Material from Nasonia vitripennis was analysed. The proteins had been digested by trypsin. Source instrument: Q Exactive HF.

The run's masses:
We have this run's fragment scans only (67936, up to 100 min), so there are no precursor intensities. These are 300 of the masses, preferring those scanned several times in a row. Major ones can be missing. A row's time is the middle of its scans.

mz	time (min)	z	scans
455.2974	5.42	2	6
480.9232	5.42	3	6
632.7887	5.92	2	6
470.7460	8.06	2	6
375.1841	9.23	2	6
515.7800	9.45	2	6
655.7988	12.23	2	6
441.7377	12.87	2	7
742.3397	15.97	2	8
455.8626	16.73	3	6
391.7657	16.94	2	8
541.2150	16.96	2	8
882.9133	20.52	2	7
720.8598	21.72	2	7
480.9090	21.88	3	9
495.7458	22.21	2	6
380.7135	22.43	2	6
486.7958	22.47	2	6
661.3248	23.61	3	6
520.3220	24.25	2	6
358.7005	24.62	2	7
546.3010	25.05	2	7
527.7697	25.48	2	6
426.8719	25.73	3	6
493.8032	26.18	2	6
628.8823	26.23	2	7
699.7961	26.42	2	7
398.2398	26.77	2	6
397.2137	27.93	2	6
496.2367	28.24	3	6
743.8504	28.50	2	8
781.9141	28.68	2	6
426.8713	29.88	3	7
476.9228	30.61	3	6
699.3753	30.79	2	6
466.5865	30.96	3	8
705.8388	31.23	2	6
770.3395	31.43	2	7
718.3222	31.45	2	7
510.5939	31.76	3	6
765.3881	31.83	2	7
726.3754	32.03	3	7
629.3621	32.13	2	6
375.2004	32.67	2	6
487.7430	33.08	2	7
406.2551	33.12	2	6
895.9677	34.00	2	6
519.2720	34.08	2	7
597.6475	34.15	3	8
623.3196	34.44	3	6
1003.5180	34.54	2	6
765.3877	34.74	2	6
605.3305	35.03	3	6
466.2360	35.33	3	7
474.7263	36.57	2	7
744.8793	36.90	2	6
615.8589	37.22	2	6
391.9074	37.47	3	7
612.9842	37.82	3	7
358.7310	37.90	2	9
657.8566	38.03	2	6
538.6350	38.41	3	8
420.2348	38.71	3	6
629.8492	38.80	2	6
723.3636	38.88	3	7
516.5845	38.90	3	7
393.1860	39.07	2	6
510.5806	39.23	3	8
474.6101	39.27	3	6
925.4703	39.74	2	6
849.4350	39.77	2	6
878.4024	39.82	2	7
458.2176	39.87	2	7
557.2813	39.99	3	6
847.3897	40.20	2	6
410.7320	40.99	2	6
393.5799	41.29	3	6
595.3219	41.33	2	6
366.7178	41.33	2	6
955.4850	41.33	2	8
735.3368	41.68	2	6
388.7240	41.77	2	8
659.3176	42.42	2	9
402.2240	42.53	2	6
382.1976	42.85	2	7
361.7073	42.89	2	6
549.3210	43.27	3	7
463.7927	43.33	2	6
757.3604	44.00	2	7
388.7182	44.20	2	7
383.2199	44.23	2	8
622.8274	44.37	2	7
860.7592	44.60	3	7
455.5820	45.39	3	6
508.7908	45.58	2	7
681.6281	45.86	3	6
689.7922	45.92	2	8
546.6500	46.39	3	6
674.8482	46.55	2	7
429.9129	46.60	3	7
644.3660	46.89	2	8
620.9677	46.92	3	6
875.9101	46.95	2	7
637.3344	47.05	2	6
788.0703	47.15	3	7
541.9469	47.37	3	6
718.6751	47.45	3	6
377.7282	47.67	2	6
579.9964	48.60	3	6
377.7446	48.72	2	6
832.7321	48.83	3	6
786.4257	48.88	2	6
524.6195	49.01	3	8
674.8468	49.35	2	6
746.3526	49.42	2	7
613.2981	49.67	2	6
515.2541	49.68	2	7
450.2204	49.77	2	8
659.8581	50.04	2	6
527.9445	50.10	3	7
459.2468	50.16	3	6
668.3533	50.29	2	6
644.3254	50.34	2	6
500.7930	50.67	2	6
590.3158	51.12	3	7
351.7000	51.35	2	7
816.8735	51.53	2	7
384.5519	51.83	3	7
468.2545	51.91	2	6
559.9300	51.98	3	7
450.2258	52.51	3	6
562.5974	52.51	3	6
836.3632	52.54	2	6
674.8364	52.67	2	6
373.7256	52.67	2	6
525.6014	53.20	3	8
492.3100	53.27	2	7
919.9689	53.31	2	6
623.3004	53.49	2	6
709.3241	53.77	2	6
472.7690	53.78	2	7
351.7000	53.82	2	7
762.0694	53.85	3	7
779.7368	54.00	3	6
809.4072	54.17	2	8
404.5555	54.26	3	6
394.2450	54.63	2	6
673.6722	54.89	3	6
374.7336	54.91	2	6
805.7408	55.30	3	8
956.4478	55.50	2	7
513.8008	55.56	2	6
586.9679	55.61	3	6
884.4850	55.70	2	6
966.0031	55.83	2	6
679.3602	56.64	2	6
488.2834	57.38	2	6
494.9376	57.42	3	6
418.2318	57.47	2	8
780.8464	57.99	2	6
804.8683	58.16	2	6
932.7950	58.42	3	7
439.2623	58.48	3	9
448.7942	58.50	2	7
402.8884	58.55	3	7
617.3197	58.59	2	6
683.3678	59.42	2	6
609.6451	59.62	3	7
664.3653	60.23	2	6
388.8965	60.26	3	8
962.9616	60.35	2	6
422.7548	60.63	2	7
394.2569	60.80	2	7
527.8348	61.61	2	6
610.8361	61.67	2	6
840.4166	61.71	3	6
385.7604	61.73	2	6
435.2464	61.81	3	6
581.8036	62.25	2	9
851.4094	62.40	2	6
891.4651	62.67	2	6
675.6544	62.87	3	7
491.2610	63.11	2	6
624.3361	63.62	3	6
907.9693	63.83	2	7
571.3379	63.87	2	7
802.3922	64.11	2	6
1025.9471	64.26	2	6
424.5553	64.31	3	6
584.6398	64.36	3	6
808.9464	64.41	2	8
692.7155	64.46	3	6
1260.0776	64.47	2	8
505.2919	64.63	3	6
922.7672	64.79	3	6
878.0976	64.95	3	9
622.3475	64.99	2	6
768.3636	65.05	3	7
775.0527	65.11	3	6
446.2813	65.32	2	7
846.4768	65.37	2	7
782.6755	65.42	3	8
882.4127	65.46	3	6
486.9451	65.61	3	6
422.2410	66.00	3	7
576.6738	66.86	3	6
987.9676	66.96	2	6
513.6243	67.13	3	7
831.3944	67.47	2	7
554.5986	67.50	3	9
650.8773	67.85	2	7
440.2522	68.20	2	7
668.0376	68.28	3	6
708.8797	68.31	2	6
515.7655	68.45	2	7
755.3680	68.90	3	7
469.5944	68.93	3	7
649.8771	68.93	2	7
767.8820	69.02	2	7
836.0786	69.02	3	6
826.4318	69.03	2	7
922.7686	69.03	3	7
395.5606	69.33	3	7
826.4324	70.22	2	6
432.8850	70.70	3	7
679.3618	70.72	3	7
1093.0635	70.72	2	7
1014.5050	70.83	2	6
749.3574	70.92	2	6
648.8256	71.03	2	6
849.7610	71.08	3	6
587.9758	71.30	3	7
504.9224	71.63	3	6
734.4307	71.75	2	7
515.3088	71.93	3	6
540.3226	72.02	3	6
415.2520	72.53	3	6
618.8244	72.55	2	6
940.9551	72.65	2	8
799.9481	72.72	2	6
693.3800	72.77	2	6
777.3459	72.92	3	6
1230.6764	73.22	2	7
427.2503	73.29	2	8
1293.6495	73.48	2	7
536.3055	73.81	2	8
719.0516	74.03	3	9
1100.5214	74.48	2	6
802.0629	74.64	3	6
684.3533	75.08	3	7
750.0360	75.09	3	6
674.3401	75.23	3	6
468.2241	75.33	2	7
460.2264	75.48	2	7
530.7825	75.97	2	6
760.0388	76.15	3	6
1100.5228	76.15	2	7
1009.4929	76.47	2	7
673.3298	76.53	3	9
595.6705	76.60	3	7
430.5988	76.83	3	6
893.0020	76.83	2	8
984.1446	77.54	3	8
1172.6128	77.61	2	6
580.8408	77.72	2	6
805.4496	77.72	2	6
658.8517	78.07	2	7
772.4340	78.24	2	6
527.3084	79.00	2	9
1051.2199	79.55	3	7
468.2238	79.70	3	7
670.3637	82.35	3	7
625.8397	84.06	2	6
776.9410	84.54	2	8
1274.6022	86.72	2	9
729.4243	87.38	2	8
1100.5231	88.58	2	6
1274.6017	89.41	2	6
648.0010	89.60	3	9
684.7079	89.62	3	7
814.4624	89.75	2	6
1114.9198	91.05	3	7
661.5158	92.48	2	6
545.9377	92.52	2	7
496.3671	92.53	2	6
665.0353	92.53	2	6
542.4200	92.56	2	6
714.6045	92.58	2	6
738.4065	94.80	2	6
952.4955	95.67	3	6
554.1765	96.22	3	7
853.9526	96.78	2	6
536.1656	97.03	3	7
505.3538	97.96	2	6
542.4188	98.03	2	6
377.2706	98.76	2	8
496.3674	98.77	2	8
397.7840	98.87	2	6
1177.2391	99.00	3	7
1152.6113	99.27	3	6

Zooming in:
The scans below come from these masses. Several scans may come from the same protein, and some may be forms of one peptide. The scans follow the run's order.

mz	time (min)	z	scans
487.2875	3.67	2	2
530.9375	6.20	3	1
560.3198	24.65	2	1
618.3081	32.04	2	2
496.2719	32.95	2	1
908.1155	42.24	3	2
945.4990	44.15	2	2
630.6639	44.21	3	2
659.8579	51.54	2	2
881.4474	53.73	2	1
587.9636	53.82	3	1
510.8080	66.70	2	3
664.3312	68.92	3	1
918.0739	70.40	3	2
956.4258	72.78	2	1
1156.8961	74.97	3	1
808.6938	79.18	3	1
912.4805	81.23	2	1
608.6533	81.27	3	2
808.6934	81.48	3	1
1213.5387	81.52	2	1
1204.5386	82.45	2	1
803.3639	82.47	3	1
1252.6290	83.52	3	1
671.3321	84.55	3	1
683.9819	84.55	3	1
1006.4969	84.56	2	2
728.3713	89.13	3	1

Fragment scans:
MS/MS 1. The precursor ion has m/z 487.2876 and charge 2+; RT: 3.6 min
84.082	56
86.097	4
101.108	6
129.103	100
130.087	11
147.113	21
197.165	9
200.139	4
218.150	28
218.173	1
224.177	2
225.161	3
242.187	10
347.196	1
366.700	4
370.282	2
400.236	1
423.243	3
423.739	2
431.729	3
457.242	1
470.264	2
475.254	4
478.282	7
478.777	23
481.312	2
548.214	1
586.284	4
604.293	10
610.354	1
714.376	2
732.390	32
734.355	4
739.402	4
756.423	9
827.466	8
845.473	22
ID: KLKEQEAK
Confidence: 0.99
Protein: Calreticulin (A0A7M6UNP1)
Fragment ions: 84.082 -> imm. K-NH3; 86.097 -> imm. L/I; 101.108 -> a1; 129.103 -> y1-H2O; 130.087 -> y1-NH3; 147.113 -> y1; 200.139 -> y2-H2O; 218.150 -> y2; 224.177 -> b2-H2O; 225.161 -> b2-NH3; 242.187 -> b2; 347.196 -> y3; 366.700 -> y6²⁺; 370.282 -> b3; 423.243 -> y7²⁺; 457.242 -> y4-H2O; 475.254 -> y4; 478.282 -> parent-H2O²⁺; 478.777 -> parent-NH3²⁺; 481.312 -> b4-H2O; 586.284 -> y5-H2O; 604.293 -> y5; 610.354 -> b5-NH3; 714.376 -> y6-H2O; 732.390 -> y6; 739.402 -> b6-NH3; 756.423 -> b6; 827.466 -> b7; 845.473 -> y7

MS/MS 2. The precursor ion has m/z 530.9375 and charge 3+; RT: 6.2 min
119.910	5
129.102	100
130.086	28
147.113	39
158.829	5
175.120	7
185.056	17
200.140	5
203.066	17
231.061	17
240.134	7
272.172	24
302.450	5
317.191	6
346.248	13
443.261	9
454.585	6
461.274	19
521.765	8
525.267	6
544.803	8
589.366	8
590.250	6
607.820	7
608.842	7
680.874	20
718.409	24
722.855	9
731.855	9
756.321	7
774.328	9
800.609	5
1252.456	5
ID: none found

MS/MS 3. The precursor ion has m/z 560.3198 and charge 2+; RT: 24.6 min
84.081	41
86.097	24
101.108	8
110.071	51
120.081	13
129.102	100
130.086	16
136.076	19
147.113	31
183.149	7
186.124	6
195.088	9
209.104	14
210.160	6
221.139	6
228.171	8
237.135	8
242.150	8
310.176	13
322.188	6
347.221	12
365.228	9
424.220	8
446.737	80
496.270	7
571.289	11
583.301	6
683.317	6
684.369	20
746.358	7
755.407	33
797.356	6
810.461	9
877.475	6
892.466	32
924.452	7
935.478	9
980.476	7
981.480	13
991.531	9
ID: KVHAIFNYK
Confidence: 0.99
Protein: Calreticulin (A0A7M6UNP1)
Fragment ions: 84.081 -> imm. K-NH3; 86.097 -> imm. L/I; 101.108 -> a1; 110.071 -> imm. H; 120.081 -> imm. F; 129.102 -> y1-H2O; 130.086 -> y1-NH3; 136.076 -> imm. Y; 147.113 -> y1; 209.104 -> HA internal; 210.160 -> b2-H2O; 228.171 -> b2; 237.135 -> VH internal; 310.176 -> y2; 322.188 -> HAI internal; 347.221 -> b3-H2O; 365.228 -> b3; 424.220 -> y3; 446.737 -> y7²⁺; 496.270 -> y8²⁺; 571.289 -> y4; 684.369 -> y5; 755.407 -> y6; 810.461 -> b7; 892.466 -> y7; 991.531 -> y8

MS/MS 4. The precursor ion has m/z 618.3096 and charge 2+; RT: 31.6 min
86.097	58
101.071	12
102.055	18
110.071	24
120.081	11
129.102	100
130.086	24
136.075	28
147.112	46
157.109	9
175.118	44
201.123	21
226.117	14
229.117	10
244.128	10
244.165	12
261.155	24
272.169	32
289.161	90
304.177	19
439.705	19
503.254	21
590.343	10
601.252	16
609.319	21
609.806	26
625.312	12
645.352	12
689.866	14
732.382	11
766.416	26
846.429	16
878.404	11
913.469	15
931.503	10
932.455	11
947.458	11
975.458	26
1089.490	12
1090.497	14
ID: RFPPFSNENK
Confidence: 0.99
Protein: Calreticulin (A0A7M6UNP1)
Fragment ions: 102.055 -> imm. E; 120.081 -> imm. F; 129.102 -> y1-H2O; 130.086 -> y1-NH3; 147.112 -> y1; 244.128 -> y2-NH3; 261.155 -> y2; 304.177 -> b2; 609.806 -> parent-NH3²⁺; 645.352 -> b5; 732.382 -> b6; 846.429 -> b7; 932.455 -> y8; 975.458 -> b8

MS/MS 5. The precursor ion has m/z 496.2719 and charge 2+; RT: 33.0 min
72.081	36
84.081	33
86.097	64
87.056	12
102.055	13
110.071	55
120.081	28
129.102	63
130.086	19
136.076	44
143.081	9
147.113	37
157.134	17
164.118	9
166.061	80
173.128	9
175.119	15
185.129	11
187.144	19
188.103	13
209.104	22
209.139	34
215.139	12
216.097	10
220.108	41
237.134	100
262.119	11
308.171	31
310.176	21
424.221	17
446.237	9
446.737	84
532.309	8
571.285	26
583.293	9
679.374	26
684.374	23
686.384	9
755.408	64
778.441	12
Relative to scan 3, the neutral mass is about 128.10 Da lighter. The peaks in common include that scan's y1, y2, y3, y4, y5, y6 and y7²⁺. Moved by the same mass: that scan's b3 to 237.134 (b2 here).
ID: VHAIFNYK
Confidence: 0.99
Protein: Calreticulin (A0A7M6UNP1)
Fragment ions: 72.081 -> imm. V; 84.081 -> imm. K-NH3; 86.097 -> imm. L/I; 87.056 -> imm. N; 110.071 -> imm. H; 120.081 -> imm. F; 129.102 -> y1-H2O; 130.086 -> y1-NH3; 136.076 -> imm. Y; 147.113 -> y1; 157.134 -> AI-CO internal; 185.129 -> AI internal; 209.104 -> HA internal; 209.139 -> a2; 237.134 -> b2; 262.119 -> FN internal; 308.171 -> b3; 310.176 -> y2; 424.221 -> y3; 446.237 -> AIFN internal; 446.737 -> y7²⁺; 571.285 -> y4; 684.374 -> y5; 755.408 -> y6

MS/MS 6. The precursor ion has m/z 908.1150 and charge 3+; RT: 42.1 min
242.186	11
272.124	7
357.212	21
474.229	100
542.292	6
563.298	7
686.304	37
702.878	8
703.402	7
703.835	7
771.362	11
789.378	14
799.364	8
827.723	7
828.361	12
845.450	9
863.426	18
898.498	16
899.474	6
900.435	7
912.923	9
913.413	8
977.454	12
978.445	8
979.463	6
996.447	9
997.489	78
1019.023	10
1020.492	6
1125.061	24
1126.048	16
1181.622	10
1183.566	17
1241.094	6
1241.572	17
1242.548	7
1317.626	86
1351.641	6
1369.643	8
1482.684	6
ID: IKDPTQSKPADWDDKPTIPDPSDR
Confidence: 0.90
Protein: Calreticulin (A0A7M6UNP1)
Fragment ions: 242.186 -> b2; 357.212 -> b3; 474.229 -> y4; 542.292 -> PTQSK internal; 563.298 -> y10²⁺; 686.304 -> y6; 771.362 -> y13²⁺; 789.378 -> y21³⁺; 799.364 -> b14²⁺; 827.723 -> y22³⁺; 863.426 -> b15²⁺; 898.498 -> b8; 900.435 -> y8; 912.923 -> y16²⁺; 997.489 -> y9; 1019.023 -> b18²⁺; 1020.492 -> y18²⁺; 1125.061 -> b20²⁺; 1126.048 -> y20-H2O²⁺; 1181.622 -> b11; 1183.566 -> y21²⁺; 1241.094 -> y22²⁺

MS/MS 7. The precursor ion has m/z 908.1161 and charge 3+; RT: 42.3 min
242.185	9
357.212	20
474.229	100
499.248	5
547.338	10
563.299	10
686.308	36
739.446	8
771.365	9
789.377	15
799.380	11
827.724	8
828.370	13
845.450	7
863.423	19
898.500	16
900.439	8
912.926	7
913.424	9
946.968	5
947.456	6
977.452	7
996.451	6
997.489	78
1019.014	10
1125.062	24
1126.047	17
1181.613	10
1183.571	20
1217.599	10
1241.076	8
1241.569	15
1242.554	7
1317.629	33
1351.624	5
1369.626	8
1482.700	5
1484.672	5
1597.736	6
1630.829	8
The same precursor as scan 6 and at about the same time. The peaks in common include that scan's y9, y10²⁺, y13²⁺, y16²⁺, y21²⁺, y21³⁺, y22²⁺ and y22³⁺.
ID: IKDPTQSKPADWDDKPTIPDPSDR
Confidence: 0.90
Protein: Calreticulin (A0A7M6UNP1)
Fragment ions: 242.185 -> b2; 357.212 -> b3; 474.229 -> y4; 499.248 -> y9²⁺; 563.299 -> y10²⁺; 686.308 -> y6; 771.365 -> y13²⁺; 789.377 -> y21³⁺; 799.380 -> y7; 827.724 -> y22³⁺; 863.423 -> b15²⁺; 898.500 -> b8; 900.439 -> y8; 912.926 -> y16²⁺; 913.424 -> y16²⁺ iso1; 997.489 -> y9; 1019.014 -> b18²⁺; 1125.062 -> b20²⁺; 1126.047 -> y20-H2O²⁺; 1181.613 -> b11; 1183.571 -> y21²⁺; 1241.076 -> y22²⁺; 1241.569 -> y22²⁺ iso1; 1482.700 -> b13; 1597.736 -> b14

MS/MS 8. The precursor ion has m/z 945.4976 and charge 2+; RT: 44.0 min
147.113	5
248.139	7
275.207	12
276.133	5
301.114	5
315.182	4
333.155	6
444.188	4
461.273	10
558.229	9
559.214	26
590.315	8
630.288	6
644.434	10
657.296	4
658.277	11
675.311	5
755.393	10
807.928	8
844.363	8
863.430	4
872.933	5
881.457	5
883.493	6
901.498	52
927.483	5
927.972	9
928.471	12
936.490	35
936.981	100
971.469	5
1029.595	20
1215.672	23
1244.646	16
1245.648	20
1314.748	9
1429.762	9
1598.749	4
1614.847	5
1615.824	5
ID: QFGQDVWKPTIEGEKK
Confidence: 0.90
Protein: Calreticulin (A0A7M6UNP1)
Fragment ions: 147.113 -> y1; 248.139 -> a2; 275.207 -> y2; 276.133 -> b2; 301.114 -> GQD internal; 315.182 -> WK internal; 333.155 -> b3; 444.188 -> b4-NH3; 461.273 -> y4; 558.229 -> b5-H2O; 559.214 -> b5-NH3; 590.315 -> y5; 657.296 -> b6-H2O; 658.277 -> b6-NH3; 675.311 -> b6; 807.928 -> y14²⁺; 844.363 -> b7-NH3; 863.430 -> b15-H2O²⁺; 881.457 -> y15²⁺; 883.493 -> y8-H2O; 901.498 -> y8; 936.490 -> parent-H2O²⁺; 936.981 -> parent-NH3²⁺; 971.469 -> b8-H2O; 1029.595 -> y9; 1215.672 -> y10; 1314.748 -> y11; 1429.762 -> y12; 1598.749 -> b14-NH3; 1614.847 -> y14

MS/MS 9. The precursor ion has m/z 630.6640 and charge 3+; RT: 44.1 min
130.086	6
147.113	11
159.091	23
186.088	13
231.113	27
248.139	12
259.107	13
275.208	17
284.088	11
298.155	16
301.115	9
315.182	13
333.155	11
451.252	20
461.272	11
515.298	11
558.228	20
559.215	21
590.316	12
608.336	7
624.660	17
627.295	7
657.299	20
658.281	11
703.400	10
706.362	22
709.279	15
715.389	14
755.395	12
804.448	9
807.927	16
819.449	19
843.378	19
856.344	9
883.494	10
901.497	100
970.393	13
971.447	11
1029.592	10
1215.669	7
The same neutral mass as scan 8, at another charge and at about the same time. Recurring here: scan 8's y1, y2, y4, y5, y8, y9, y10 and y14²⁺.
ID: QFGQDVWKPTIEGEKK
Confidence: 0.99
Protein: Calreticulin (A0A7M6UNP1)
Fragment ions: 130.086 -> y1-NH3; 147.113 -> y1; 159.091 -> imm. W; 186.088 -> GQ internal; 248.139 -> a2; 259.107 -> b2-NH3; 275.208 -> y2; 301.115 -> GQD internal; 315.182 -> WK internal; 333.155 -> b3; 451.252 -> y8²⁺; 461.272 -> y4; 515.298 -> y9²⁺; 558.228 -> b5-H2O; 559.215 -> b5-NH3; 590.316 -> y5; 608.336 -> y10²⁺; 624.660 -> parent-H2O³⁺; 627.295 -> PTIEGE internal; 657.299 -> b6-H2O; 658.281 -> b6-NH3; 703.400 -> y6; 706.362 -> b12-H2O²⁺; 715.389 -> y12²⁺; 804.448 -> y7; 807.927 -> y14²⁺; 843.378 -> b7-H2O; 883.494 -> y8-H2O; 901.497 -> y8; 1029.592 -> y9; 1215.669 -> y10

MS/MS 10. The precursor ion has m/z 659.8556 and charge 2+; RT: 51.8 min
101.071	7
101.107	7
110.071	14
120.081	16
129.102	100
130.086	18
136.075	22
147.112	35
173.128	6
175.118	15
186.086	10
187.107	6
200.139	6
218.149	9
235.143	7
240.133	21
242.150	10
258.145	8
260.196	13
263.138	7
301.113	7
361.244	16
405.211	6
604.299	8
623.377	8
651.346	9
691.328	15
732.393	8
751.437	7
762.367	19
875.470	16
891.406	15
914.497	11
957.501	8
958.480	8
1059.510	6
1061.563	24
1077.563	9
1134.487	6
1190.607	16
ID: none found
Seems to contain ions of: ANDQEASGWWR, 2+, precursor 660.29. Ions: 175.118 -> y1; 186.086 -> b2; 301.113 -> b3; 604.299 -> y4; 691.328 -> y5; 762.367 -> y6; 891.406 -> y7

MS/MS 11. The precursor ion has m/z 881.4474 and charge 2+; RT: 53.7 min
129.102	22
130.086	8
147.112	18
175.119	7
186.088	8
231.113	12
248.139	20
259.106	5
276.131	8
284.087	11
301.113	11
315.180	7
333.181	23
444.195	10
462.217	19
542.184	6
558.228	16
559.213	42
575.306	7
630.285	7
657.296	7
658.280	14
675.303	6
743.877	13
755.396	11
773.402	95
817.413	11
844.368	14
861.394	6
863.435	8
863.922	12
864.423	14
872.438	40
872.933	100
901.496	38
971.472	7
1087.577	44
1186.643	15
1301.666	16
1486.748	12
Relative to scan 9, the neutral mass is about 128.09 Da lighter. The peaks in common include that scan's y1. Shifted by that mass: scan 9's y4 to 333.181 (y3 here), y5 to 462.217 (y4 here), y6 to 575.306 (y5 here), y8 to 773.402 (y7 here), y9 to 901.496 (y8 here).
ID: QFGQDVWKPTIEGEK
Confidence: 0.99
Protein: Calreticulin (A0A7M6UNP1)
Fragment ions: 129.102 -> y1-H2O; 130.086 -> y1-NH3; 147.112 -> y1; 186.088 -> GQ internal; 248.139 -> a2; 259.106 -> b2-NH3; 276.131 -> b2; 301.113 -> GQD internal; 315.180 -> WK internal; 333.181 -> y3; 444.195 -> b4-NH3; 462.217 -> y4; 558.228 -> b5-H2O; 559.213 -> b5-NH3; 575.306 -> y5; 657.296 -> b6-H2O; 658.280 -> b6-NH3; 675.303 -> b6; 743.877 -> b13²⁺; 755.396 -> y7-H2O; 773.402 -> y7; 817.413 -> y14²⁺; 844.368 -> b7-NH3; 861.394 -> b7; 872.438 -> parent-H2O²⁺; 872.933 -> parent-NH3²⁺; 901.496 -> y8; 971.472 -> b8-H2O; 1087.577 -> y9; 1186.643 -> y10; 1301.666 -> y11; 1486.748 -> b13

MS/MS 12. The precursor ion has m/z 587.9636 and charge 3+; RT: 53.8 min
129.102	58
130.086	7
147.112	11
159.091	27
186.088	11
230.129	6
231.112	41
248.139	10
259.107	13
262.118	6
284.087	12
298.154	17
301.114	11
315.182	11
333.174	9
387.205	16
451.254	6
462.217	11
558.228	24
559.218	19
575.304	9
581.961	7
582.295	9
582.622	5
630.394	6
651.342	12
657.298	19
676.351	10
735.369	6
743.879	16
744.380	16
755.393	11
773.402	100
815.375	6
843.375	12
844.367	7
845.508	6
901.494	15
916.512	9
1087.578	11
The same neutral mass as scan 11, at another charge and at about the same time. Recurring here: that scan's b13²⁺, y1, y3, y4, y5, y7, y8 and y9.
ID: QFGQDVWKPTIEGEK
Confidence: 0.99
Protein: Calreticulin (A0A7M6UNP1)
Fragment ions: 129.102 -> y1-H2O; 130.086 -> y1-NH3; 147.112 -> y1; 159.091 -> imm. W; 186.088 -> GQ internal; 248.139 -> a2; 259.107 -> b2-NH3; 301.114 -> GQD internal; 315.182 -> WK internal; 333.174 -> y3; 387.205 -> y7²⁺; 451.254 -> y8²⁺; 462.217 -> y4; 558.228 -> b5-H2O; 559.218 -> b5-NH3; 575.304 -> y5; 581.961 -> parent-H2O³⁺; 582.295 -> parent-NH3³⁺; 651.342 -> y11²⁺; 657.298 -> b6-H2O; 676.351 -> y6; 743.879 -> b13²⁺; 744.380 -> b13²⁺ iso1; 755.393 -> y7-H2O; 773.402 -> y7; 843.375 -> b7-H2O; 844.367 -> b7-NH3; 901.494 -> y8; 1087.578 -> y9

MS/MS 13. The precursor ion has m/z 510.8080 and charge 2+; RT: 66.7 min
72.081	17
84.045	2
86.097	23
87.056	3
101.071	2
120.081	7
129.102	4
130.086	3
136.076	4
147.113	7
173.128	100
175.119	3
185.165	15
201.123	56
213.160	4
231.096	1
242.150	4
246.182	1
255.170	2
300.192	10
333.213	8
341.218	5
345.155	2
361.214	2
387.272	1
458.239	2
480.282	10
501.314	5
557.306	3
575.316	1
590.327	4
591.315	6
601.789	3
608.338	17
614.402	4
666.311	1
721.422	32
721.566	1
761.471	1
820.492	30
ID: SLVIQFSVK
Confidence: 0.99
Protein: Calreticulin (A0A7M6UNP1)
Fragment ions: 72.081 -> imm. V; 84.045 -> imm. Q-NH3; 86.097 -> imm. L/I; 101.071 -> imm. Q; 120.081 -> imm. F; 129.102 -> y1-H2O; 130.086 -> y1-NH3; 147.113 -> y1; 173.128 -> a2; 185.165 -> LV-CO internal; 201.123 -> b2; 213.160 -> LV internal; 242.150 -> IQ internal; 246.182 -> y2; 300.192 -> b3; 333.213 -> y3; 341.218 -> VIQ internal; 361.214 -> y6²⁺; 480.282 -> y4; 590.327 -> y5-H2O; 591.315 -> y5-NH3; 608.338 -> y5; 721.422 -> y6; 820.492 -> y7

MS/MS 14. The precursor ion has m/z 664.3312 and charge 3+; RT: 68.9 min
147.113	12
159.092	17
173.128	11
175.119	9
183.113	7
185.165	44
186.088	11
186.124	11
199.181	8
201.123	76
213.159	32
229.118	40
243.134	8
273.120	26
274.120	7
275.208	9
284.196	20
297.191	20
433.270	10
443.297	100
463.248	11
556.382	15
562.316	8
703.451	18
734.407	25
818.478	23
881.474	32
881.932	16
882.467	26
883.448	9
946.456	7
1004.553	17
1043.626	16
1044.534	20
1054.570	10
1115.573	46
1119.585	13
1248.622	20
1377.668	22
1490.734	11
ID: VESGQLEEDWDFLPAKK
Confidence: 0.99
Protein: Calreticulin (A0A7M6UNP1)
Fragment ions: 147.113 -> y1; 159.092 -> imm. W; 186.088 -> GQ internal; 201.123 -> a2; 229.118 -> b2; 243.134 -> LE internal; 273.120 -> SGQ internal; 275.208 -> y2; 297.191 -> PAK internal; 443.297 -> y4; 556.382 -> y5; 703.451 -> y6; 818.478 -> y7; 881.932 -> y15²⁺; 946.456 -> y16²⁺; 1004.553 -> y8; 1119.585 -> y9; 1248.622 -> y10; 1377.668 -> y11

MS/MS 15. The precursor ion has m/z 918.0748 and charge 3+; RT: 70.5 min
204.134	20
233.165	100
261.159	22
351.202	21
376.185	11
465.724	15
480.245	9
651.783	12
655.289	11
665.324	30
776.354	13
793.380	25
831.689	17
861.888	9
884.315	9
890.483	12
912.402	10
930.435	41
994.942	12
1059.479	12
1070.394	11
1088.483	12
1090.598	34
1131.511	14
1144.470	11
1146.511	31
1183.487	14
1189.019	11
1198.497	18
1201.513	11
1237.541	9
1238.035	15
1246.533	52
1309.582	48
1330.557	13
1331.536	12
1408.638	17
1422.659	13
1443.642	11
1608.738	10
ID: FIDDSWEHNWIYSEHQGQEFGK
Confidence: 0.99
Protein: Calreticulin (A0A7M6UNP1)
Fragment ions: 204.134 -> y2; 233.165 -> a2; 261.159 -> b2; 351.202 -> y3; 376.185 -> b3; 465.724 -> y8²⁺; 480.245 -> y4; 655.289 -> y11²⁺; 665.324 -> y6; 776.354 -> y7-NH3; 793.380 -> y7; 861.888 -> y14²⁺; 912.402 -> parent-NH3³⁺; 930.435 -> y8; 994.942 -> y16²⁺; 1059.479 -> y9; 1131.511 -> y18²⁺; 1144.470 -> b9; 1146.511 -> y10; 1189.019 -> y19²⁺; 1201.513 -> b19²⁺; 1237.541 -> y20-H2O²⁺; 1238.035 -> y20-NH3²⁺; 1246.533 -> y20²⁺; 1309.582 -> y11; 1330.557 -> b10; 1422.659 -> y12; 1443.642 -> b11; 1608.738 -> y13

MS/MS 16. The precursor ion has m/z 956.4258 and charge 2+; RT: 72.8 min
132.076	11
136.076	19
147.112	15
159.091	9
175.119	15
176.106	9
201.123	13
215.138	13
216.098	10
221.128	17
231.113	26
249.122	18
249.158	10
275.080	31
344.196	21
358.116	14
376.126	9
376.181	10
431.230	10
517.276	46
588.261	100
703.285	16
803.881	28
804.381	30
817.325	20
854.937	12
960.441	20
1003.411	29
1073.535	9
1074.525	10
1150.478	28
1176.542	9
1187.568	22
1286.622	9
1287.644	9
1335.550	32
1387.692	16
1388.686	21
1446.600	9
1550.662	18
ID: FTLSQGQFWNDPDNDK
Confidence: 0.99
Protein: Calreticulin (A0A7M6UNP1)
Fragment ions: 147.112 -> y1; 159.091 -> imm. W; 201.123 -> LS internal; 215.138 -> TL internal; 216.098 -> SQ internal; 221.128 -> a2; 231.113 -> b2-H2O; 249.122 -> b2; 344.196 -> b3-H2O; 376.181 -> y3; 431.230 -> b4-H2O; 588.261 -> y5; 703.285 -> y6; 817.325 -> y7; 1003.411 -> y8; 1150.478 -> y9; 1335.550 -> y11; 1446.600 -> y12-NH3; 1550.662 -> y13
Probable second peptide in the scan: NC[+57.0215]TFTVNLGQEEPWSK, 2+, precursor 955.45. Ions: 275.080 -> b2; 376.126 -> b3; 517.276 -> y4; 960.441 -> y8; 1187.568 -> y10

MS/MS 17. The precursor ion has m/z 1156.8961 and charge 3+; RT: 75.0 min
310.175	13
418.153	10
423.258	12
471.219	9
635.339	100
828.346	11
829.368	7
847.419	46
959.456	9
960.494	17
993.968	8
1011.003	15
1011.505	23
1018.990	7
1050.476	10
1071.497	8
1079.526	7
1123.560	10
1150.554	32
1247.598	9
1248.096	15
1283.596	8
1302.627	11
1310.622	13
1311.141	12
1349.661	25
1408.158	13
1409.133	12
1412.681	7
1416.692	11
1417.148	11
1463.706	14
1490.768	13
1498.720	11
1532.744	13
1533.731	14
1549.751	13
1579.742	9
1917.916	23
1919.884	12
ID: QIDNPNYKGPWVHPEIDNPEYLPDPDLYK via the M+2 peak
Confidence: 0.90
Protein: Calreticulin (A0A7M6UNP1)
Fragment ions: 310.175 -> y2; 423.258 -> y3; 471.219 -> b4; 635.339 -> y5; 828.346 -> b7-NH3; 847.419 -> y7; 959.456 -> y16²⁺; 960.494 -> y8; 993.968 -> b17-NH3²⁺; 1018.990 -> y17-H2O²⁺; 1123.560 -> y9; 1150.554 -> parent-NH3³⁺; 1247.598 -> y21²⁺; 1248.096 -> y21²⁺ iso1; 1302.627 -> y22-H2O²⁺; 1310.622 -> b22²⁺; 1349.661 -> y11; 1408.158 -> b24-NH3²⁺; 1412.681 -> b12; 1463.706 -> y12; 1498.720 -> y25²⁺; 1549.751 -> b13; 1917.916 -> y16

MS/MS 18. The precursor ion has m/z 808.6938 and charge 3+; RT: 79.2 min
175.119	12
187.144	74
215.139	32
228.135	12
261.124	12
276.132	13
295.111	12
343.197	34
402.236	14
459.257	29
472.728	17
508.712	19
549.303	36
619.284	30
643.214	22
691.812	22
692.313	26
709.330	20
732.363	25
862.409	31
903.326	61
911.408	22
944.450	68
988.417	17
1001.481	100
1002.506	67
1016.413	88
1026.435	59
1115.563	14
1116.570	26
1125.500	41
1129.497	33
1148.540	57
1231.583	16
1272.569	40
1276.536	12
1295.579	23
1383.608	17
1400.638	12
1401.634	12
ID: DMHGDSPYLIM[+15.9949]FGPDIC[+57.0215]GPGTK
Confidence: 0.99
Protein: Calreticulin (A0A7M6UNP1)
Fragment ions: 261.124 -> PY internal; 295.111 -> M[+15.9949]F internal; 402.236 -> y4; 459.257 -> y5; 472.728 -> y9²⁺; 508.712 -> b9²⁺; 619.284 -> y6; 643.214 -> b6; 732.363 -> y7; 903.326 -> b8; 944.450 -> y9; 988.417 -> a9; 1001.481 -> y10; 1016.413 -> b9; 1129.497 -> b10; 1148.540 -> y11; 1231.583 -> y12-CH4SO; 1276.536 -> b11; 1295.579 -> y12

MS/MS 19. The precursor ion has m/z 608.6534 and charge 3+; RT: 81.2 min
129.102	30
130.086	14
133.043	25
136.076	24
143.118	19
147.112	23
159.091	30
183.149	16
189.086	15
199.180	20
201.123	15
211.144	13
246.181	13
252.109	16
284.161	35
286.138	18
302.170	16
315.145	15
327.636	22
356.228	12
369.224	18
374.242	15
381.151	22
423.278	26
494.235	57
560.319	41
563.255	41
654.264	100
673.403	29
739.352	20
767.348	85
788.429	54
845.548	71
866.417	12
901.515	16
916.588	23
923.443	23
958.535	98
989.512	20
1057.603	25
ID: HNEIC[+57.0215]IVGLDLWQVK
Confidence: 0.99
Protein: Calreticulin (A0A7M6UNP1)
Fragment ions: 129.102 -> y1-H2O; 130.086 -> y1-NH3; 133.043 -> imm. C(cam); 147.112 -> y1; 159.091 -> imm. W; 246.181 -> y2; 252.109 -> b2; 286.138 -> GLD internal; 315.145 -> WQ internal; 327.636 -> b5²⁺; 356.228 -> y3-H2O; 374.242 -> y3; 381.151 -> b3; 494.235 -> b4; 560.319 -> y4; 654.264 -> b5; 673.403 -> y5; 739.352 -> a6; 767.348 -> b6; 788.429 -> y6; 866.417 -> b7; 901.515 -> y7; 923.443 -> b8; 958.535 -> y8; 1057.603 -> y9

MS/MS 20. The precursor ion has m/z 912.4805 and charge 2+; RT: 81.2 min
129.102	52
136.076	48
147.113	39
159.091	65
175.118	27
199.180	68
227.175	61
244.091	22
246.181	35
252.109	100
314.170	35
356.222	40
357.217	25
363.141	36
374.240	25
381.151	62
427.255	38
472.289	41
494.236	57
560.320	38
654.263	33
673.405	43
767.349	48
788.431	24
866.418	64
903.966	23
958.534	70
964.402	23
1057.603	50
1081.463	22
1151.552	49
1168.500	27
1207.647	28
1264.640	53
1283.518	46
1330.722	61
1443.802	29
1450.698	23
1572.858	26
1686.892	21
The same neutral mass as scan 19, at another charge and at about the same time. The peaks in common include scan 19's y1, y2, y3, y4, y5, y6, y8 and y9.
ID: HNEIC[+57.0215]IVGLDLWQVK
Confidence: 0.99
Protein: Calreticulin (A0A7M6UNP1)
Fragment ions: 129.102 -> y1-H2O; 147.113 -> y1; 159.091 -> imm. W; 244.091 -> NE internal; 246.181 -> y2; 252.109 -> b2; 357.217 -> y3-NH3; 363.141 -> b3-H2O; 374.240 -> y3; 381.151 -> b3; 494.236 -> b4; 560.320 -> y4; 654.263 -> b5; 673.405 -> y5; 767.349 -> b6; 788.431 -> y6; 866.418 -> b7; 903.966 -> parent-NH3²⁺; 958.534 -> y8; 1057.603 -> y9; 1151.552 -> b10; 1264.640 -> b11; 1330.722 -> y11; 1443.802 -> y12; 1572.858 -> y13; 1686.892 -> y14
Probable second peptide in the scan: ILEAIDSGYFYDTMGK, 2+, precursor 911.93. Ions: 227.175 -> b2; 427.255 -> b4; 1081.463 -> y9; 1168.500 -> y10; 1283.518 -> y11

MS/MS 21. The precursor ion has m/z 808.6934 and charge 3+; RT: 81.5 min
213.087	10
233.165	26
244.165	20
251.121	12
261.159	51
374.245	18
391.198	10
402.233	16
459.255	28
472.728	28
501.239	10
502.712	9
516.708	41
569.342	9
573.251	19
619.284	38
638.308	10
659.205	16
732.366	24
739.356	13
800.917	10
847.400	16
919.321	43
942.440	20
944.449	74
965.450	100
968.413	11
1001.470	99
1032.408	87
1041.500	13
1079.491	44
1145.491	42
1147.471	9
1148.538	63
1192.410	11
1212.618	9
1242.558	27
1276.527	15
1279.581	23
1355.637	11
The same precursor as scan 18, but 2 min later. A modification may sit on another residue here, which would move the fragments between the two sites. Shared peaks include scan 18's y4, y5, y6, y7, y9, y9²⁺, y10 and y11.
ID: DM[+15.9949]HGDSPYLIMFGPDIC[+57.0215]GPGTK
Confidence: 0.99
Protein: Calreticulin (A0A7M6UNP1)
Fragment ions: 213.087 -> PD internal; 402.233 -> y4; 459.255 -> y5; 472.728 -> y9²⁺; 501.239 -> y10²⁺; 516.708 -> b9²⁺; 573.251 -> b10²⁺; 619.284 -> y6; 659.205 -> b6; 732.366 -> y7; 847.400 -> y8; 919.321 -> b8; 944.449 -> y9; 968.413 -> b9-CH4SO; 1001.470 -> y10; 1032.408 -> b9; 1145.491 -> b10; 1148.538 -> y11; 1276.527 -> b11; 1279.581 -> y12
Probable second peptide in the scan: LFLYNPETGAFMGR, 2+, precursor 808.40. Ions: 261.159 -> b2; 374.245 -> b3; 638.308 -> y6; 739.356 -> y7; 965.450 -> y9; 1079.491 -> y10; 1242.558 -> y11; 1355.637 -> y12

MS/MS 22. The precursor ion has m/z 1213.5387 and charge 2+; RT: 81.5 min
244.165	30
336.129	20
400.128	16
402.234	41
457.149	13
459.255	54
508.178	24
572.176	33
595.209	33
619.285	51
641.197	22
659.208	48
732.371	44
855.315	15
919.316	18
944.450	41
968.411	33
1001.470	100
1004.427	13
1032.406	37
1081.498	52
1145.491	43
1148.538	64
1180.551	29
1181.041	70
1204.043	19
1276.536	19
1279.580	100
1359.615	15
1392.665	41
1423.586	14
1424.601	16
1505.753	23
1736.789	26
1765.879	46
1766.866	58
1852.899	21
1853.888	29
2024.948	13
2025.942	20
ID: DM[+15.9949]HGDSPYLIMFGPDIC[+57.0215]GPGTK via the M+2 peak
Confidence: 0.99
Protein: Calreticulin (A0A7M6UNP1)
Fragment ions: 336.129 -> b3-CH4SO; 400.128 -> b3; 402.234 -> y4; 457.149 -> b4; 459.255 -> y5; 508.178 -> b5-CH4SO; 572.176 -> b5; 595.209 -> b6-CH4SO; 619.285 -> y6; 641.197 -> b6-H2O; 659.208 -> b6; 732.371 -> y7; 919.316 -> b8; 944.450 -> y9; 968.411 -> b9-CH4SO; 1001.470 -> y10; 1032.406 -> b9; 1081.498 -> y20²⁺; 1145.491 -> b10; 1148.538 -> y11; 1276.536 -> b11; 1279.580 -> y12; 1392.665 -> y13; 1423.586 -> b12; 1424.601 -> b12 iso1; 1505.753 -> y14; 1852.899 -> y17; 1853.888 -> y17 iso1; 2024.948 -> y19; 2025.942 -> y19 iso1

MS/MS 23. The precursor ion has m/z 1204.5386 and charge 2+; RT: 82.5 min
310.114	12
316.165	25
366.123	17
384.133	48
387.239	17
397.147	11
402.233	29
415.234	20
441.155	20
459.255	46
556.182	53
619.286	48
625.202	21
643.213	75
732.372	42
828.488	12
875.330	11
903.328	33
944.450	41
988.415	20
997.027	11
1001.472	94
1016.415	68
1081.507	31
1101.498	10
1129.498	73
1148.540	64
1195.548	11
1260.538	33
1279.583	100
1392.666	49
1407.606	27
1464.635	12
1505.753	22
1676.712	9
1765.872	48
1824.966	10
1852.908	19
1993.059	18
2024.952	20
Against scan 21, the neutral mass is about 16.00 Da lighter. The peaks in common include that scan's y4, y5, y6, y7, y9, y10, y11 and y12. Moved by the same mass: that scan's b6 to 643.213, b8 to 903.328, b9 to 1016.415, b10 to 1129.498, b11 to 1260.538.
ID: DMHGDSPYLIMFGPDIC[+57.0215]GPGTK
Confidence: 0.99
Protein: Calreticulin (A0A7M6UNP1)
Fragment ions: 310.114 -> HGD internal; 366.123 -> b3-H2O; 384.133 -> b3; 397.147 -> HGDS internal; 402.233 -> y4; 441.155 -> b4; 459.255 -> y5; 556.182 -> b5; 619.286 -> y6; 625.202 -> b6-H2O; 643.213 -> b6; 732.372 -> y7; 875.330 -> a8; 903.328 -> b8; 944.450 -> y9; 988.415 -> a9; 1001.472 -> y10; 1016.415 -> b9; 1081.507 -> y20²⁺; 1101.498 -> a10; 1129.498 -> b10; 1148.540 -> y11; 1260.538 -> b11; 1279.583 -> y12; 1392.666 -> y13; 1407.606 -> b12; 1464.635 -> b13; 1505.753 -> y14; 1676.712 -> b15; 1765.872 -> y16; 1852.908 -> y17; 2024.952 -> y19

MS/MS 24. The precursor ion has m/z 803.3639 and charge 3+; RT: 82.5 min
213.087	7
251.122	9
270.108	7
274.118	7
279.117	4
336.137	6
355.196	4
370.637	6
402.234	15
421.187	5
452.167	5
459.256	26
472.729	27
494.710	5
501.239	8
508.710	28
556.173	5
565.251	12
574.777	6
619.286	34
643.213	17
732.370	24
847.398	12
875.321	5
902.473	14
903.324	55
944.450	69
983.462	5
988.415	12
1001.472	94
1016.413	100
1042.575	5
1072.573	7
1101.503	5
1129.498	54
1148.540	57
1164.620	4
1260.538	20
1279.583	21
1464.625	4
The same neutral mass as scan 23, in a different charge state and at about the same time. The peaks in common include scan 23's y4, y5, y6, y7, y9, y10, y11 and y12.
ID: DMHGDSPYLIMFGPDIC[+57.0215]GPGTK
Confidence: 0.99
Protein: Calreticulin (A0A7M6UNP1)
Fragment ions: 213.087 -> PD internal; 251.122 -> MF-CO internal; 270.108 -> GPD internal; 279.117 -> MF internal; 336.137 -> MFG internal; 370.637 -> b7²⁺; 402.234 -> y4; 452.167 -> b8²⁺; 459.256 -> y5; 472.729 -> y9²⁺; 501.239 -> y10²⁺; 508.710 -> b9²⁺; 565.251 -> b10²⁺; 574.777 -> y11²⁺; 619.286 -> y6; 643.213 -> b6; 732.370 -> y7; 847.398 -> y8; 903.324 -> b8; 944.450 -> y9; 983.462 -> y10-H2O; 988.415 -> a9; 1001.472 -> y10; 1016.413 -> b9; 1101.503 -> a10; 1129.498 -> b10; 1148.540 -> y11; 1260.538 -> b11; 1279.583 -> y12; 1464.625 -> b13

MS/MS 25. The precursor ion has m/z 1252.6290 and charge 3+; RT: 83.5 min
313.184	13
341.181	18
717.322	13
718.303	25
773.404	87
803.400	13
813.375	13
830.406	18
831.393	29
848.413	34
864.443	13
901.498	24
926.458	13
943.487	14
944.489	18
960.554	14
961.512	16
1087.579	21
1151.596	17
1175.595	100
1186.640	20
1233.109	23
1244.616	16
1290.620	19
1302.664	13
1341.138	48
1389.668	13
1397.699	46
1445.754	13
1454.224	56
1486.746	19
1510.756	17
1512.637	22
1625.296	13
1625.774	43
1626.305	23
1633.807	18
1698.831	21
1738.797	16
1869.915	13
ID: SGTIFDNILLTDDPEYAKQFGQDVWKPTIEGEK via the M+1 peak
Confidence: 0.90
Protein: Calreticulin (A0A7M6UNP1)
Fragment ions: 341.181 -> b4-H2O; 717.322 -> b7-H2O; 718.303 -> b7-NH3; 773.404 -> y7; 830.406 -> b8-H2O; 831.393 -> b8-NH3; 848.413 -> b8; 901.498 -> y8; 943.487 -> b9-H2O; 944.489 -> b9-NH3; 961.512 -> b9; 1087.579 -> y9; 1175.595 -> y20²⁺; 1186.640 -> y10; 1233.109 -> y21²⁺; 1290.620 -> y22²⁺; 1341.138 -> y23²⁺; 1397.699 -> y24²⁺; 1454.224 -> y25²⁺; 1486.746 -> y13; 1510.756 -> y26²⁺; 1625.296 -> y28²⁺; 1633.807 -> y14; 1698.831 -> y29²⁺

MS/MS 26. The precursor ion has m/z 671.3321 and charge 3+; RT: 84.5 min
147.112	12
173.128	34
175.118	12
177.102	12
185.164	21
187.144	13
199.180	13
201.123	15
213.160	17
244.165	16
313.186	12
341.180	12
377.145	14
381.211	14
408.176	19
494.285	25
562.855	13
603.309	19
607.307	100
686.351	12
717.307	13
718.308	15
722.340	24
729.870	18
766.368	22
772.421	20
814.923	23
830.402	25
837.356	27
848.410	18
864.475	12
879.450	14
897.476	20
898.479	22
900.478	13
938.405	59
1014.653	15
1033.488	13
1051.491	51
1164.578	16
ID: SGTIFDNILLTDDPEYAK
Confidence: 0.90
Protein: Calreticulin (A0A7M6UNP1)
Fragment ions: 147.112 -> y1; 201.123 -> y2-NH3; 341.180 -> b4-H2O; 377.145 -> FDN internal; 381.211 -> y3; 607.307 -> y5; 718.308 -> b7-NH3; 722.340 -> y6; 830.402 -> b8-H2O; 837.356 -> y7; 848.410 -> b8; 938.405 -> y8; 1033.488 -> y9-H2O; 1051.491 -> y9; 1164.578 -> y10

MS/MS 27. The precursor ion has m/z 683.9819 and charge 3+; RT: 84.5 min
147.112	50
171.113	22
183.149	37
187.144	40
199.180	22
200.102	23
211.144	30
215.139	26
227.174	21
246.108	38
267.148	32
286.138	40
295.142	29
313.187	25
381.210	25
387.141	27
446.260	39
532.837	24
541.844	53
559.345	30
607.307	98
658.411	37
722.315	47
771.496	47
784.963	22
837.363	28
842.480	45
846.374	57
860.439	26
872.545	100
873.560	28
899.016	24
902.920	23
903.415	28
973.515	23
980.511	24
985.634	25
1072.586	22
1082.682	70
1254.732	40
ID: SGTIFDNILLTDDPEYAK + a calcium ion in place of two protons (+37.947 Da) (site open)
Confidence: 0.40
Runners-up: none of these (confidence 0.60)
Protein: Calreticulin (A0A7M6UNP1), if the peptide is right
Fragment ions: 147.112 -> y1; 246.108 -> b3; 381.210 -> y3; 607.307 -> y5; 837.363 -> y7; 846.374 -> y14²⁺; 902.920 -> y15²⁺; 903.415 -> y15²⁺ iso1

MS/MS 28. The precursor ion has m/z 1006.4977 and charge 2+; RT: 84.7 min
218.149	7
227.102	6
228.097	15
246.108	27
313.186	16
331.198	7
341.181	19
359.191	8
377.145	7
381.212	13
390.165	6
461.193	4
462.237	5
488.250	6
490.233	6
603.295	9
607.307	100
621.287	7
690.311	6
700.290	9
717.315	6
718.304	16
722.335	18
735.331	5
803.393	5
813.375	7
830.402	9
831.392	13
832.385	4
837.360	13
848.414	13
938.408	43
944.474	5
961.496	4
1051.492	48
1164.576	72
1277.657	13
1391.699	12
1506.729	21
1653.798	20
Same neutral mass as scan 26, in a different charge state and at about the same time. The peaks in common include scan 26's b8, y3, y5, y6, y7, y8, y9 and y10.
ID: SGTIFDNILLTDDPEYAK
Confidence: 0.99
Protein: Calreticulin (A0A7M6UNP1)
Fragment ions: 218.149 -> y2; 227.102 -> PE internal; 228.097 -> b3-H2O; 246.108 -> b3; 331.198 -> a4; 341.181 -> b4-H2O; 359.191 -> b4; 377.145 -> FDN internal; 381.212 -> y3; 390.165 -> PEY internal; 488.250 -> b5-H2O; 607.307 -> y5; 621.287 -> b6; 717.315 -> b7-H2O; 718.304 -> b7-NH3; 722.335 -> y6; 735.331 -> b7; 830.402 -> b8-H2O; 831.392 -> b8-NH3; 837.360 -> y7; 848.414 -> b8; 938.408 -> y8; 944.474 -> b9-NH3; 961.496 -> b9; 1051.492 -> y9; 1164.576 -> y10; 1277.657 -> y11; 1391.699 -> y12; 1506.729 -> y13; 1653.798 -> y14

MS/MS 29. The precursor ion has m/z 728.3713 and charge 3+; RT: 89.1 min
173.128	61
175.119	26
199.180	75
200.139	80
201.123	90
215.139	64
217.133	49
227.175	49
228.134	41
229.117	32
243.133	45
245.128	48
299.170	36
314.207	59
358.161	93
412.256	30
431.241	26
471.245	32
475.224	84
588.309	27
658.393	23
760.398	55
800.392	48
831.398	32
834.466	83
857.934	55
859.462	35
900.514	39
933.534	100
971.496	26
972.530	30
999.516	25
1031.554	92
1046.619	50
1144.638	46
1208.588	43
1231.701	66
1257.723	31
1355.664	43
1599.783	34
ID: IEDILPFFSDFVTIDHFK
Confidence: 0.99
Protein: Vacuolar protein sorting-associated protein 18 homolog (100115731, A0A7M7M2U6)
Fragment ions: 215.139 -> a2; 243.133 -> b2; 314.207 -> VTI internal; 358.161 -> b3; 431.241 -> y3; 471.245 -> b4; 760.398 -> y6; 800.392 -> y13²⁺; 859.462 -> y7; 1208.588 -> y10; 1355.664 -> y11; 1599.783 -> y13

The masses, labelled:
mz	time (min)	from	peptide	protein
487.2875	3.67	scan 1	KLKEQEAK	Calreticulin (A0A7M6UNP1)
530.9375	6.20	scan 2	not assigned	-
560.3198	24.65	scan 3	KVHAIFNYK	Calreticulin (A0A7M6UNP1)
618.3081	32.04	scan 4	RFPPFSNENK	Calreticulin (A0A7M6UNP1)
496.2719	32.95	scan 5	VHAIFNYK	Calreticulin (A0A7M6UNP1)
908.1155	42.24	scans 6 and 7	IKDPTQSKPADWDDKPTIPDPSDR	Calreticulin (A0A7M6UNP1)
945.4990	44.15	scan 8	QFGQDVWKPTIEGEKK	Calreticulin (A0A7M6UNP1)
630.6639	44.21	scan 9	QFGQDVWKPTIEGEKK	Calreticulin (A0A7M6UNP1)
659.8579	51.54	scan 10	not assigned	-
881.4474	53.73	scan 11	QFGQDVWKPTIEGEK	Calreticulin (A0A7M6UNP1)
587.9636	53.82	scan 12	QFGQDVWKPTIEGEK	Calreticulin (A0A7M6UNP1)
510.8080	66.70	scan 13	SLVIQFSVK	Calreticulin (A0A7M6UNP1)
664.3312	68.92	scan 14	VESGQLEEDWDFLPAKK	Calreticulin (A0A7M6UNP1)
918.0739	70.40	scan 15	FIDDSWEHNWIYSEHQGQEFGK	Calreticulin (A0A7M6UNP1)
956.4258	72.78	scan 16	FTLSQGQFWNDPDNDK	Calreticulin (A0A7M6UNP1)
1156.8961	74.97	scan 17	QIDNPNYKGPWVHPEIDNPEYLPDPDLYK via the M+2 peak	Calreticulin (A0A7M6UNP1)
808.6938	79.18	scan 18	DMHGDSPYLIM[+15.9949]FGPDIC[+57.0215]GPGTK	Calreticulin (A0A7M6UNP1)
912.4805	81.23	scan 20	HNEIC[+57.0215]IVGLDLWQVK	Calreticulin (A0A7M6UNP1)
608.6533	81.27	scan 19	HNEIC[+57.0215]IVGLDLWQVK	Calreticulin (A0A7M6UNP1)
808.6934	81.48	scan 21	DM[+15.9949]HGDSPYLIMFGPDIC[+57.0215]GPGTK	Calreticulin (A0A7M6UNP1)
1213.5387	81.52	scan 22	DM[+15.9949]HGDSPYLIMFGPDIC[+57.0215]GPGTK via the M+2 peak	Calreticulin (A0A7M6UNP1)
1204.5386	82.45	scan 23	DMHGDSPYLIMFGPDIC[+57.0215]GPGTK	Calreticulin (A0A7M6UNP1)
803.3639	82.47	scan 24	DMHGDSPYLIMFGPDIC[+57.0215]GPGTK	Calreticulin (A0A7M6UNP1)
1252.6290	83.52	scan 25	SGTIFDNILLTDDPEYAKQFGQDVWKPTIEGEK via the M+1 peak	Calreticulin (A0A7M6UNP1)
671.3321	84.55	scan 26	SGTIFDNILLTDDPEYAK	Calreticulin (A0A7M6UNP1)
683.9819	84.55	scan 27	SGTIFDNILLTDDPEYAK and a calcium ion in place of two protons (+37.947 Da), position not fixed by the fragments (only a guess)	Calreticulin (A0A7M6UNP1), if the peptide is right
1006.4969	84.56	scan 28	SGTIFDNILLTDDPEYAK	Calreticulin (A0A7M6UNP1)
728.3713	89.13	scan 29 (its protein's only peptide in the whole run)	IEDILPFFSDFVTIDHFK	Vacuolar protein sorting-associated protein 18 homolog (A0A7M7M2U6) (rests on one peptide)

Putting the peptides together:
- Scans 1, 3, 4, 5, 6, 7, 8, 9, 11, 12, 13, 14, 15, 16, 17, 18, 19, 20, 21, 22, 23, 24, 25, 26 and 28: 16 peptides of Calreticulin (A0A7M6UNP1). These scans cover residues 26-63, 79-97, 120-150, 190-230, 278-355 and 366-373 of its 403 residues. Scan 27 may belong here too.